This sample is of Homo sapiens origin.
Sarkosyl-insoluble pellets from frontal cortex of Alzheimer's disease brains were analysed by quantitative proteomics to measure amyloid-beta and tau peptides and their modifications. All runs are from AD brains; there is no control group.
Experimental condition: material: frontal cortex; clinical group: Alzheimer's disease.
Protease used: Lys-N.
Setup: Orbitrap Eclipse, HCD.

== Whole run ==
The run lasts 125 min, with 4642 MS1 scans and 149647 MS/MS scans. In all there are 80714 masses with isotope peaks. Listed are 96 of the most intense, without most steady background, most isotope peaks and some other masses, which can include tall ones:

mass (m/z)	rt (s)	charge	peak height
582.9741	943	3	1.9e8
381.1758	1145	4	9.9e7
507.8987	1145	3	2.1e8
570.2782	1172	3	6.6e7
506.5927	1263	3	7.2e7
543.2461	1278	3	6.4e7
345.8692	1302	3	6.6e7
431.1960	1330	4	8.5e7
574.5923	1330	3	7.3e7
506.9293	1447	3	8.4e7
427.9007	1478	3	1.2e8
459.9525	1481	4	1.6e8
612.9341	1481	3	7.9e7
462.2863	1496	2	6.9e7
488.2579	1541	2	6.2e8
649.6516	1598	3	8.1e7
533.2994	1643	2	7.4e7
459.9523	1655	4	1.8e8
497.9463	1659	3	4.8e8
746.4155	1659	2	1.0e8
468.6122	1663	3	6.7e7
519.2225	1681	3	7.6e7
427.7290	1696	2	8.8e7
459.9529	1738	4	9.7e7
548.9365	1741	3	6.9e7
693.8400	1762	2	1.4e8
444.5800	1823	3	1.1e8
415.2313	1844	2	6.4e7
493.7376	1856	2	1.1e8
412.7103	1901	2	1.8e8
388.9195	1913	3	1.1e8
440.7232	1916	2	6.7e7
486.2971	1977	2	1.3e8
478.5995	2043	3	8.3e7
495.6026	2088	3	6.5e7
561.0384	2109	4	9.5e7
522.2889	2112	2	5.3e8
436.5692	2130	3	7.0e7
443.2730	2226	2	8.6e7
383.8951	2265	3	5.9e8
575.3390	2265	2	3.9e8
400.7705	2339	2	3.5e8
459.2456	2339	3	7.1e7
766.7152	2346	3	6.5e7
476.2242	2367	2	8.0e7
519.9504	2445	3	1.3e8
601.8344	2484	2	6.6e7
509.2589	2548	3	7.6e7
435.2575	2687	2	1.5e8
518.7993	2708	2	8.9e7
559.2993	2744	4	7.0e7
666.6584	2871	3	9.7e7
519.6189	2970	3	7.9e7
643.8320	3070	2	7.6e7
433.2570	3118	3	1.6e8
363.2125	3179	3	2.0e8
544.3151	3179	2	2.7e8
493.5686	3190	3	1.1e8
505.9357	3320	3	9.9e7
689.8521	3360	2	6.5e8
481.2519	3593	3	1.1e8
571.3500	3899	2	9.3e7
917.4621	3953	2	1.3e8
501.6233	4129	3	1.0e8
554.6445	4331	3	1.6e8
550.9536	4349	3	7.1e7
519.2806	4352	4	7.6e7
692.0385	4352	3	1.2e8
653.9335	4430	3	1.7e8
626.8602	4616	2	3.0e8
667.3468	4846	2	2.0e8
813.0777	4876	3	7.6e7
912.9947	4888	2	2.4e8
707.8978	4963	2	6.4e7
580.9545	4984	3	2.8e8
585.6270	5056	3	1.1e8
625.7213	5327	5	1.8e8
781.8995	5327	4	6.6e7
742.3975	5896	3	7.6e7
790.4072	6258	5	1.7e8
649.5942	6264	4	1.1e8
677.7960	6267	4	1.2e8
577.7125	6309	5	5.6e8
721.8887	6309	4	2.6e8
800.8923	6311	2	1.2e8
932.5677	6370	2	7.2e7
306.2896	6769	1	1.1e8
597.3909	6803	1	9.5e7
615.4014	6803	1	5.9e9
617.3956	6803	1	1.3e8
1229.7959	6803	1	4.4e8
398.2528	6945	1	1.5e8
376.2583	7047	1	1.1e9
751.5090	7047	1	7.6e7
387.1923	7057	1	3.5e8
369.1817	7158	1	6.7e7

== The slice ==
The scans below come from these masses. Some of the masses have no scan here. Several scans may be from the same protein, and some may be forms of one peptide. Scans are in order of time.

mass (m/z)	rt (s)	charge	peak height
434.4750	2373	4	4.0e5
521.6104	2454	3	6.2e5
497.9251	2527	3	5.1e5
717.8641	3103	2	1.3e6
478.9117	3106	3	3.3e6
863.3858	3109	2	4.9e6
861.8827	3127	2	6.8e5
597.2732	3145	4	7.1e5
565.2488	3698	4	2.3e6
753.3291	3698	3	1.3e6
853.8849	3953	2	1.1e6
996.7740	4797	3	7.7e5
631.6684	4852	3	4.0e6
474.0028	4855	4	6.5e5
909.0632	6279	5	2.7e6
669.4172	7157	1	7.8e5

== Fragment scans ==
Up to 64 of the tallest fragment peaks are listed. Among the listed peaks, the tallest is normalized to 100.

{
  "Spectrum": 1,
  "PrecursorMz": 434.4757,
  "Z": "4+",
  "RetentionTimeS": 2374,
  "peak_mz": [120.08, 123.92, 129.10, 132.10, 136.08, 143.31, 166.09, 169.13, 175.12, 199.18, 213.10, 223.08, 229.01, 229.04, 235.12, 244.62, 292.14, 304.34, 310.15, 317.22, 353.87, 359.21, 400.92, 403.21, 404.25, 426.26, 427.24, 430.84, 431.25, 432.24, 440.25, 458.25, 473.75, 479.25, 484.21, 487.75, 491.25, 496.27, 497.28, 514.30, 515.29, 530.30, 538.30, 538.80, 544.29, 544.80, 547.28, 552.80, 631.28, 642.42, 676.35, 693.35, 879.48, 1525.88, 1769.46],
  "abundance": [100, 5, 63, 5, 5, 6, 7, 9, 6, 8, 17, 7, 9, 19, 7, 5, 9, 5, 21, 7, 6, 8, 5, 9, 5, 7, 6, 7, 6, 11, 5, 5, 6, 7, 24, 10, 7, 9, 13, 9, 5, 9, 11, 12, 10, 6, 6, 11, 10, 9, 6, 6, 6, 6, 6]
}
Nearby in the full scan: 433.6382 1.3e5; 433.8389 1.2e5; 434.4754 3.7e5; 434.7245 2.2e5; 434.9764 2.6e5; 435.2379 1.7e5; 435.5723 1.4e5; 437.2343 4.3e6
Leading candidate: KDKSKEFQLFSSPHG
Estimated confidence: 90%
Other candidates: nothing close
From: Serotransferrin (TF, P02787)
Matched peaks: Imm-F at 120.08, y5 at 484.21, y3 at 310.15, y2 at 213.10, b9^2 at 552.80, b7^2 at 432.24, y6 at 631.28, b9-NH3^2 at 544.29, b8-NH3^2 at 487.75, y3-H2O at 292.14, b8^2 at 496.27

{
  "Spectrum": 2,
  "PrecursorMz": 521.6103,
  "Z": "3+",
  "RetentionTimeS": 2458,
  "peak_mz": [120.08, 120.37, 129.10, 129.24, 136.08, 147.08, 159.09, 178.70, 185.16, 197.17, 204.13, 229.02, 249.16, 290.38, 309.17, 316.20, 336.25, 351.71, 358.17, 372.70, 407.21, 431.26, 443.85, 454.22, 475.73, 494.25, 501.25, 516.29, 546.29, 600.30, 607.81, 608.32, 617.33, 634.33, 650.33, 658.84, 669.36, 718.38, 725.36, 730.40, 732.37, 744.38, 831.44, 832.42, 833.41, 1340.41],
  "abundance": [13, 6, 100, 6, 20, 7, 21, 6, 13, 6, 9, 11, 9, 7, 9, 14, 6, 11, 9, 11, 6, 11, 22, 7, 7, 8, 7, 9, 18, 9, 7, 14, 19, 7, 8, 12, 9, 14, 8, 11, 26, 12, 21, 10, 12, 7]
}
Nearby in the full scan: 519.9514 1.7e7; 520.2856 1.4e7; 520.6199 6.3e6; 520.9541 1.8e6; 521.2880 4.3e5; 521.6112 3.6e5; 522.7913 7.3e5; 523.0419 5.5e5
Leading candidate: KKSASDLTWDNLKG
Estimated confidence: 99%
Other candidates: nothing close
From: Serotransferrin (TF, P02787)
Matched peaks: b2^2 at 129.10, y6 at 732.37, Imm-W at 159.09, b6 at 617.33, y5 at 546.29, y7 at 833.41, b7 at 730.40, y4 at 431.26, y2 at 204.13, y6-NH3^2 at 358.17, b6^2 at 309.17, b6-NH3 at 600.30

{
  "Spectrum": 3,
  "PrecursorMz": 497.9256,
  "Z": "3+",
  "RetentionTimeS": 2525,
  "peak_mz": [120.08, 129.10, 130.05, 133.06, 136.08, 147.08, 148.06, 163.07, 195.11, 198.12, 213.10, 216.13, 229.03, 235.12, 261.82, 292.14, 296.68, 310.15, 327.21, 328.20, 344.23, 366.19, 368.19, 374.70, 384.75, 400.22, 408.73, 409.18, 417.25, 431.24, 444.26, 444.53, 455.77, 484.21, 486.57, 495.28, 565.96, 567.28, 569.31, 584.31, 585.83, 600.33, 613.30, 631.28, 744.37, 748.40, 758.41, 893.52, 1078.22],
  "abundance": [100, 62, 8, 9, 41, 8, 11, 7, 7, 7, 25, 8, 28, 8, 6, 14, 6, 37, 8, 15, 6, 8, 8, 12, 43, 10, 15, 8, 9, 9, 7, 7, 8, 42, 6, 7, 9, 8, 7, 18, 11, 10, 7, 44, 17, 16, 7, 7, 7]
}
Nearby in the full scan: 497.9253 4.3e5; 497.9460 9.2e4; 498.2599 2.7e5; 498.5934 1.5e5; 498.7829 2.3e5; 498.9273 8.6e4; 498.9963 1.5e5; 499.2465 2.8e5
Compared with scan 1, the neutral mass is about 243.12 Da lighter. Recurring here: scan 1's y2, y3, y5 and y6. Moved by the same mass, divided by the ion's charge: that scan's b8^2 to 374.70 (b6^2 here), b9^2 to 431.24 (b7^2 here).
Leading candidate: KSKEFQLFSSPHG
Estimated confidence: 99%
Other candidates: nothing close
From: Serotransferrin (TF, P02787)
Matched peaks: Imm-F at 120.08, y6 at 631.28, y5 at 484.21, y3 at 310.15, y2 at 213.10, y7 at 744.37, b6 at 748.40, y3-H2O at 292.14, b6^2 at 374.70, b7^2 at 431.24, b3-NH3 at 327.21, b6-NH3^2 at 366.19, b2 at 216.13, b2-H2O at 198.12, b3 at 344.23

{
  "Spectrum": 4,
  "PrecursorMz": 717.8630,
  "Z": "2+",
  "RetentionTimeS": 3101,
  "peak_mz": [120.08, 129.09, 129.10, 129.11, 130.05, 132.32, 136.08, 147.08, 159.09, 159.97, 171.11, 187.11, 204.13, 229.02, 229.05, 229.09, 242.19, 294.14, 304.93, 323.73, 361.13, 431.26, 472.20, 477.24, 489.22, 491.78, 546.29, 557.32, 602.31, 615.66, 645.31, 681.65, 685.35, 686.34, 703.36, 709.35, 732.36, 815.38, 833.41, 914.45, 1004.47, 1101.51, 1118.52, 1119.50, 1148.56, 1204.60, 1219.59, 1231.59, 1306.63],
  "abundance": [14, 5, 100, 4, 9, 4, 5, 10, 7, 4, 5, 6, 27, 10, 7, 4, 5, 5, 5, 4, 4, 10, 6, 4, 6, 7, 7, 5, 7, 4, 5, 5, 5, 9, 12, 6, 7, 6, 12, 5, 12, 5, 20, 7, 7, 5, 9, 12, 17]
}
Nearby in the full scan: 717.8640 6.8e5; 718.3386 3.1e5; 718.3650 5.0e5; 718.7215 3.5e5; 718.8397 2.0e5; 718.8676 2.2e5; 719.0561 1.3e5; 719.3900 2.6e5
Against scan 2, the neutral mass is about 128.10 Da lighter. Shared peaks include scan 2's y2, y4, y5, y6 and y7. Moved by the same mass: that scan's b7 to 602.31 (b6 here).
Leading candidate: KSASDLTWDNLKG
Estimated confidence: 99%
Other candidates: nothing close
From: Serotransferrin (TF, P02787)
Matched peaks: y2 at 204.13, b10 at 1118.52, y12 at 1306.63, b7 at 703.36, b9 at 1004.47, b11 at 1231.59, y7 at 833.41, y4 at 431.26, y11 at 1219.59, b7-NH3 at 686.34, b6 at 602.31, y5 at 546.29, y6 at 732.36, y10 at 1148.56, Imm-W at 159.09, y2-NH3 at 187.11, b5-NH3 at 472.20, parent-NH3^2 at 709.35, int(LK) at 242.19, y12-NH3^2 at 645.31, b7-H2O at 685.35, int(SASD) at 361.13

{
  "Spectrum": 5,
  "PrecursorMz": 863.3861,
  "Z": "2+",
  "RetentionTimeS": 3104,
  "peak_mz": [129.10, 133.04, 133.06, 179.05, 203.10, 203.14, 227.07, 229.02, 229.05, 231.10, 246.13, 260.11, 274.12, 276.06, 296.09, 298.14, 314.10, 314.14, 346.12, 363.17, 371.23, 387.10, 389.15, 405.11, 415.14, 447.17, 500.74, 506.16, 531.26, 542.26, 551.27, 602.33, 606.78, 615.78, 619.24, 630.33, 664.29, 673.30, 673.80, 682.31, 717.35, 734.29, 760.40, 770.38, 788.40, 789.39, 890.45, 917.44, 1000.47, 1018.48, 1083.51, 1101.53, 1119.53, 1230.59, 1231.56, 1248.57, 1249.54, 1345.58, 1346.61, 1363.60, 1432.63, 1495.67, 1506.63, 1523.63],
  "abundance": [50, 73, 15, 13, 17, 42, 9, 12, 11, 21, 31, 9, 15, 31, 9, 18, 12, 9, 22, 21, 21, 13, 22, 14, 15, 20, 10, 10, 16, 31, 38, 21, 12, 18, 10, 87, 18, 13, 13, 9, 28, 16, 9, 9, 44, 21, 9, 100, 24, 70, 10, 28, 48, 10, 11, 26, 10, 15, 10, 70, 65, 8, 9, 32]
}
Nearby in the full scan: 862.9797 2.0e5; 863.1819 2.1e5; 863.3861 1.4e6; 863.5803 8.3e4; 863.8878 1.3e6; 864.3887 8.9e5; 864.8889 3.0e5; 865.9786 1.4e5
Leading candidate: KIEC[+57.0215]VSAETTEDC[+57.0215]IA
Estimated confidence: 99%
Other candidates: nothing close
From: Serotransferrin (TF, P02787)
Matched peaks: b8 at 917.44, b5 at 630.33, Imm-C(cam) at 133.04, b9 at 1018.48, b12 at 1363.60, b10 at 1119.53, b7 at 788.40, y2 at 203.14, b10-H2O^2 at 551.27, b13 at 1523.63, int(DC[+57.0215]) at 276.06, int(C[+57.0215]I-CO) at 246.13, b10-H2O at 1101.53, b6 at 717.35, b11 at 1248.57, b9-H2O at 1000.47, int(TED) at 346.12, int(EC[+57.0215]V) at 389.15, b3 at 371.23, y3 at 363.17, a5 at 602.33, int(ET) at 231.10, int(TTED) at 447.17, b11-H2O^2 at 615.78, int(TT) at 203.10, b4 at 531.26, b12-H2O at 1345.58, int(C[+57.0215]I) at 274.12, int(EDC[+57.0215]) at 405.11, b12-H2O^2 at 673.30, int(EDC[+57.0215]-H2O) at 387.10, b12-NH3^2 at 673.80, b11-NH3 at 1231.56, b9-H2O^2 at 500.74, int(TEDC[+57.0215]) at 506.16, int(C[+57.0215]V) at 260.11, b7-H2O at 770.38, a7 at 760.40, b12^2 at 682.31

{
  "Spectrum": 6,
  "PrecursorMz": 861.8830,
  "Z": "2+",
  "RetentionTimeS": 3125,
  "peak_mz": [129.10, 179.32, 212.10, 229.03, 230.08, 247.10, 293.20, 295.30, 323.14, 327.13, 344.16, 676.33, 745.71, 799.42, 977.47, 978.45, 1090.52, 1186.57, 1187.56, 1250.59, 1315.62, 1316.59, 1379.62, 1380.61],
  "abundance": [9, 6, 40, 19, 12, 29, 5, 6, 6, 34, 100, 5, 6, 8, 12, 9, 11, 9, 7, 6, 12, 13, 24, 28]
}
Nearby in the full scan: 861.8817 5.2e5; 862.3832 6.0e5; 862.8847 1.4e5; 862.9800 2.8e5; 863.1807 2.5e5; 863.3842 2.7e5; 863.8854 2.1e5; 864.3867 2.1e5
Leading candidate: KLC[+57.0215]M[+15.9949]GSGLNLC[+57.0215]EPNN
Estimated confidence: 90%
Other candidates: nothing close
From: Serotransferrin (TF, P02787)
Matched peaks: y3 at 344.16, int(PN) at 212.10, y3-NH3 at 327.13, y2 at 247.10, b12 at 1379.62, b9 at 977.47, b12-CH4SO at 1315.62, y2-NH3 at 230.08, b10 at 1090.52, b11-CH4SO at 1186.57, b8-CH4SO at 799.42, b11 at 1250.59

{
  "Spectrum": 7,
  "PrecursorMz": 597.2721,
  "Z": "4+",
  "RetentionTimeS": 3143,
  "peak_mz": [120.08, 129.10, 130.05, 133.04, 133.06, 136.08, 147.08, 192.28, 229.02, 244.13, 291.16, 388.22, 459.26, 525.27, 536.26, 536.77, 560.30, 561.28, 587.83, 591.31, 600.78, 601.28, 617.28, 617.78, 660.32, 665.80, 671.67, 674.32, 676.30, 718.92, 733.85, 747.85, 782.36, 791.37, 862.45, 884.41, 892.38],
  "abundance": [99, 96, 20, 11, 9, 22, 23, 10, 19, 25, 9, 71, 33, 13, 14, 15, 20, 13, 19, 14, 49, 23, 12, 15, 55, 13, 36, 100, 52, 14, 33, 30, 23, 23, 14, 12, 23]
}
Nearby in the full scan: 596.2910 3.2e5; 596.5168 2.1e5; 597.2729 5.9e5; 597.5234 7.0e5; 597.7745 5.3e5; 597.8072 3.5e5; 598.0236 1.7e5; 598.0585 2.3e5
Leading candidate: KINHC[+57.0215]RFDEFFSEGC[+57.0215]APGSK
Estimated confidence: 99%
Other candidates: nothing close
From: Serotransferrin (TF, P02787)
Matched peaks: b10^2 at 674.32, Imm-F at 120.08, y1-H2O at 129.10, y4 at 388.22, y7 at 676.30, b9^2 at 600.78, y5 at 459.26, b11^2 at 747.85, b12^2 at 791.37, y6-H2O at 601.28, b12-H2O^2 at 782.36, y9 at 892.38, b8^2 isotope at 536.77, b8^2 at 536.26, b10-NH3^2 at 665.80, b14^2 at 884.41, Imm-C(cam) at 133.04, y3 at 291.16

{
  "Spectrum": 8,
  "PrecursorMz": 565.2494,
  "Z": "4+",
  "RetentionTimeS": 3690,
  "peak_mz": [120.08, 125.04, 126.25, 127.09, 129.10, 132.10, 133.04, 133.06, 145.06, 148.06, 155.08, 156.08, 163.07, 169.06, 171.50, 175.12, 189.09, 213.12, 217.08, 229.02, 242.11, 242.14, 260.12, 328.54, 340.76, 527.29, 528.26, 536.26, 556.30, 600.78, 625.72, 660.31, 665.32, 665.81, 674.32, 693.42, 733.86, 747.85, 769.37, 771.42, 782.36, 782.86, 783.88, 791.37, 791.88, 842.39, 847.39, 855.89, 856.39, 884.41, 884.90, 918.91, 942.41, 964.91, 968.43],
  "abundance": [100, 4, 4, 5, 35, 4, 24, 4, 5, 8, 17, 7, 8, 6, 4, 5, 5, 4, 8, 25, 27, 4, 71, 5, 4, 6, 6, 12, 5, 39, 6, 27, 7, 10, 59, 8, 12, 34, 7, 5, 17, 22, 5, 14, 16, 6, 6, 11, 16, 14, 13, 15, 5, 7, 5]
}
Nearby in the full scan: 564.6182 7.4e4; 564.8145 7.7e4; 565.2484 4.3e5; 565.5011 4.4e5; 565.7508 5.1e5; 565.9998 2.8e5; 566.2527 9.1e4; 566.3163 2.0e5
Against scan 7, this peptide measures about 128.09 Da lighter. The peaks in common include scan 7's b8^2, b9^2, b10^2, b11^2, b12^2 and b14^2. Shifted by that mass: scan 7's y3 to 163.07 (y2 here), y4 to 260.12 (y3 here).
Leading candidate: KINHC[+57.0215]RFDEFFSEGC[+57.0215]APGS
Estimated confidence: 99%
Other candidates: nothing close
From: Serotransferrin (TF, P02787)
Matched peaks: Imm-F at 120.08, y3 at 260.12, b10^2 at 674.32, b9^2 at 600.78, b11^2 at 747.85, y3-H2O at 242.11, Imm-C(cam) at 133.04, b12-NH3^2 at 782.86, b12-H2O^2 at 782.36, int(PG) at 155.08, b13^2 isotope at 856.39, b12^2 isotope at 791.88, b12^2 at 791.37, b14^2 at 884.41, b8^2 at 536.26, b13^2 at 855.89, b10-NH3^2 at 665.81, y2 at 163.07, int(SE) at 217.08, b10-H2O^2 at 665.32, int(SE-CO) at 189.09, y2-H2O at 145.06, int(PG-CO) at 127.09

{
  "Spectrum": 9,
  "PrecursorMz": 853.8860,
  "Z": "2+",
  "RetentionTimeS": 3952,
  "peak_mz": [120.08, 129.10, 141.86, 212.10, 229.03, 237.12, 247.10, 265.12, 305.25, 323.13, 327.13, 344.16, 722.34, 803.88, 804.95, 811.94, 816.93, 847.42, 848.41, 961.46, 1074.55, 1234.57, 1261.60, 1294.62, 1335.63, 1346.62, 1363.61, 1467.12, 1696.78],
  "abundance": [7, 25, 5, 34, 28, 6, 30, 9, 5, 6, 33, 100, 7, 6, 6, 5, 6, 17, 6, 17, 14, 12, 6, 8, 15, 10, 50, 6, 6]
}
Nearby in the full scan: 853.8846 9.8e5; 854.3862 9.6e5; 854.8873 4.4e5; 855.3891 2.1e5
Relative to scan 6, this peptide measures about 15.99 Da lighter. Shared peaks include that scan's y2 and y3. Moved by the same mass: scan 6's b9 to 961.46, b10 to 1074.55, b11 to 1234.57, b12 to 1363.61.
Leading candidate: KLC[+57.0215]MGSGLNLC[+57.0215]EPNN
Estimated confidence: 90%
Other candidates: nothing close
From: Serotransferrin (TF, P02787)
Matched peaks: y3 at 344.16, b12 at 1363.61, int(PN) at 212.10, y3-NH3 at 327.13, y2 at 247.10, b8 at 847.42, b9 at 961.46, b10 at 1074.55, b11 at 1234.57, b12-NH3 at 1346.62, b13-NH3^2 at 722.34

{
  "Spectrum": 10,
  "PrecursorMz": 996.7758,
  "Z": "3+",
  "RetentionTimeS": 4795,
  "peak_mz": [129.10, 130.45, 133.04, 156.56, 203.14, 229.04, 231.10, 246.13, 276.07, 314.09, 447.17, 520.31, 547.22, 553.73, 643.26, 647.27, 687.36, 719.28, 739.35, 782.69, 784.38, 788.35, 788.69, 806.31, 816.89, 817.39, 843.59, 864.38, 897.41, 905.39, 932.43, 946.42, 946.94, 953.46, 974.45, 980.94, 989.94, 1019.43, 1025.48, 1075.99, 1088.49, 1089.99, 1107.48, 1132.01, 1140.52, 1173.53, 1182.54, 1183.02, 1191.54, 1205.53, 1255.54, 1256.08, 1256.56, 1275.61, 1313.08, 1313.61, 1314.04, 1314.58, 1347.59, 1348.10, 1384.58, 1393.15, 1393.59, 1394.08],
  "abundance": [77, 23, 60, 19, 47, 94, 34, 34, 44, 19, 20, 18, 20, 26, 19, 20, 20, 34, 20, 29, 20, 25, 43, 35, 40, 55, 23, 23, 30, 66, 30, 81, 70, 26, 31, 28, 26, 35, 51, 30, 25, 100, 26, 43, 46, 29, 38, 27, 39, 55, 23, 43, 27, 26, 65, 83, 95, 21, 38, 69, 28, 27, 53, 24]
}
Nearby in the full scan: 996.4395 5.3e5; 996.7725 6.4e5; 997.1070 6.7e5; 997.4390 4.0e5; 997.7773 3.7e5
Leading candidate: KC[+57.0215]DEWSVNSVGKIEC[+57.0215]VSAETTEDC[+57.0215]IA picked at isotope +1
Estimated confidence: 99%
Other candidates: nothing close
From: Serotransferrin (TF, P02787)
Matched peaks: b19^2 at 1089.99, b7 at 905.39, b23^2 at 1313.08, Imm-C(cam) at 133.04, b14^2 isotope at 817.39, b10 at 1205.53, b18^2 at 1025.48, y2 at 203.14, b20^2 at 1140.52, b20-NH3^2 at 1132.01, b14^2 at 816.89, b21-NH3^2 at 1182.54, b6 at 806.31, b8 at 1019.43, b5 at 719.28, y17-H2O^2 at 932.43, b24-NH3^2 at 1384.58, b17-H2O^2 at 980.94, b17^2 at 989.94, b9^2 at 553.73, int(TTED) at 447.17

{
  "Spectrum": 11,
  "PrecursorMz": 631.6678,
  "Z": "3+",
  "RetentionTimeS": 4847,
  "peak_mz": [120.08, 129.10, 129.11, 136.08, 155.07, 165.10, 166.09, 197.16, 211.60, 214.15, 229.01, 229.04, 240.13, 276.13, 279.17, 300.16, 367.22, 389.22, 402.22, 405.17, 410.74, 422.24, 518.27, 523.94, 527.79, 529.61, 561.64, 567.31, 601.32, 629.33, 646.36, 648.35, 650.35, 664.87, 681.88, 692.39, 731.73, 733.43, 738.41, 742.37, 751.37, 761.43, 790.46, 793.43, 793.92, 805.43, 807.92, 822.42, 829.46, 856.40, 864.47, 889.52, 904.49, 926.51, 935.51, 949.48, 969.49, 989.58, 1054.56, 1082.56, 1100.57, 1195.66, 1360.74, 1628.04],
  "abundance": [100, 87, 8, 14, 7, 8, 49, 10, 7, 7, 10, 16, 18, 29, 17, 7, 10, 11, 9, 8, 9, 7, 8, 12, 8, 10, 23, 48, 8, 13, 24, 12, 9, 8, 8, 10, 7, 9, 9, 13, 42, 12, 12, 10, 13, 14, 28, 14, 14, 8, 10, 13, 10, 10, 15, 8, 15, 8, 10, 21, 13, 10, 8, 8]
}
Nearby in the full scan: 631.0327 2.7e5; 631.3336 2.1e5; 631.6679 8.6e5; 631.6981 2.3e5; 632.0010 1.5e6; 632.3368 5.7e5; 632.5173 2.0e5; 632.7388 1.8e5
Leading candidate: KEFQLFSSPHGKDLLF
Estimated confidence: 99%
Other candidates: nothing close
From: Serotransferrin (TF, P02787)
Matched peaks: Imm-F at 120.08, y1 at 166.09, b13^2 at 751.37, int(FQ) at 276.13, b14^2 at 807.92, b5 at 646.36, y10-H2O at 1082.56, b2-H2O at 240.13, y2 at 279.17, y7 at 829.46, y10 at 1100.57, b13-H2O^2 at 742.37, b5-NH3 at 629.33, int(PHGKDL) at 648.35, int(FQL) at 389.22, y8 at 926.51, y6 at 692.39, b6 at 793.43, b15^2 at 864.47, b8-H2O at 949.48, int(EFQL) at 518.27, y12 at 1360.74

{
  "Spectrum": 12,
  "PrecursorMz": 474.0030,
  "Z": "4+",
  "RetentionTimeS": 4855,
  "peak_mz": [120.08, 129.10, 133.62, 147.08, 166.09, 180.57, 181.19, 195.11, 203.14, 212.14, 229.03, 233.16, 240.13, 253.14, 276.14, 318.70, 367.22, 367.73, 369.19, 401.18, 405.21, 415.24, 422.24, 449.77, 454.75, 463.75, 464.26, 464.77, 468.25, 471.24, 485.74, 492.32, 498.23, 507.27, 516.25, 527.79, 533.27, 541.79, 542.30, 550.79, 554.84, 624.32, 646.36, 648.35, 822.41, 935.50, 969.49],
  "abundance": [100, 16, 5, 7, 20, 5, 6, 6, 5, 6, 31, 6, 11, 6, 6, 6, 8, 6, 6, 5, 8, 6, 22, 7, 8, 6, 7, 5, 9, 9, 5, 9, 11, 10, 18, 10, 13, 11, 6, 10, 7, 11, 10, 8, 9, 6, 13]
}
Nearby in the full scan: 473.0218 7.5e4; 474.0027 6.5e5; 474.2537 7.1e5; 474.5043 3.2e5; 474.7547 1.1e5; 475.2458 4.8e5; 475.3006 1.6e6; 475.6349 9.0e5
Leading candidate: KEFQLFSSPHGKDLLF
Estimated confidence: 99%
Other candidates: nothing close
From: Serotransferrin (TF, P02787)
Matched peaks: Imm-F at 120.08, y1 at 166.09, b4-NH3 at 516.25, b4 at 533.27, y11^2 at 624.32, b2-H2O at 240.13, y10-H2O^2 at 541.79, b5 at 646.36, y10^2 at 550.79, y9^2 at 507.27, b3 at 405.21, int(PHGKDL) at 648.35, y8-H2O^2 at 454.75, y8^2 at 463.75, y7^2 at 415.24, int(FQ) at 276.14

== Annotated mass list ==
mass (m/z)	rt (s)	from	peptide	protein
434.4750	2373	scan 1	KDKSKEFQLFSSPHG	TF
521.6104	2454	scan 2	KKSASDLTWDNLKG	TF
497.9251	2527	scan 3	KSKEFQLFSSPHG	TF
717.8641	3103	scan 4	KSASDLTWDNLKG	TF
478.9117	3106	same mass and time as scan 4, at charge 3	KSASDLTWDNLKG	TF
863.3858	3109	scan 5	KIEC[+57.0215]VSAETTEDC[+57.0215]IA	TF
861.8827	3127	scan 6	KLC[+57.0215]M[+15.9949]GSGLNLC[+57.0215]EPNN	TF
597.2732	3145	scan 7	KINHC[+57.0215]RFDEFFSEGC[+57.0215]APGSK	TF
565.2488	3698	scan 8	KINHC[+57.0215]RFDEFFSEGC[+57.0215]APGS	TF
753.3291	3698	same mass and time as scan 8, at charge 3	KINHC[+57.0215]RFDEFFSEGC[+57.0215]APGS	TF
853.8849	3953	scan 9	KLC[+57.0215]MGSGLNLC[+57.0215]EPNN	TF
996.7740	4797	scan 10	KC[+57.0215]DEWSVNSVGKIEC[+57.0215]VSAETTEDC[+57.0215]IA picked at isotope +1	TF
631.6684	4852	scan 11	KEFQLFSSPHGKDLLF	TF
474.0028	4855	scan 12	KEFQLFSSPHGKDLLF	TF
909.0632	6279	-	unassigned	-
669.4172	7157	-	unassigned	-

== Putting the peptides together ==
- Scans 1, 2, 3, 4, 5, 6, 7, 8, 9, 10, 11 and 12: 10 peptides of Serotransferrin (TF, P02787). These scans cover residues 295-314, 373-398, 452-465, 489-508 and 515-529 of its 698 residues.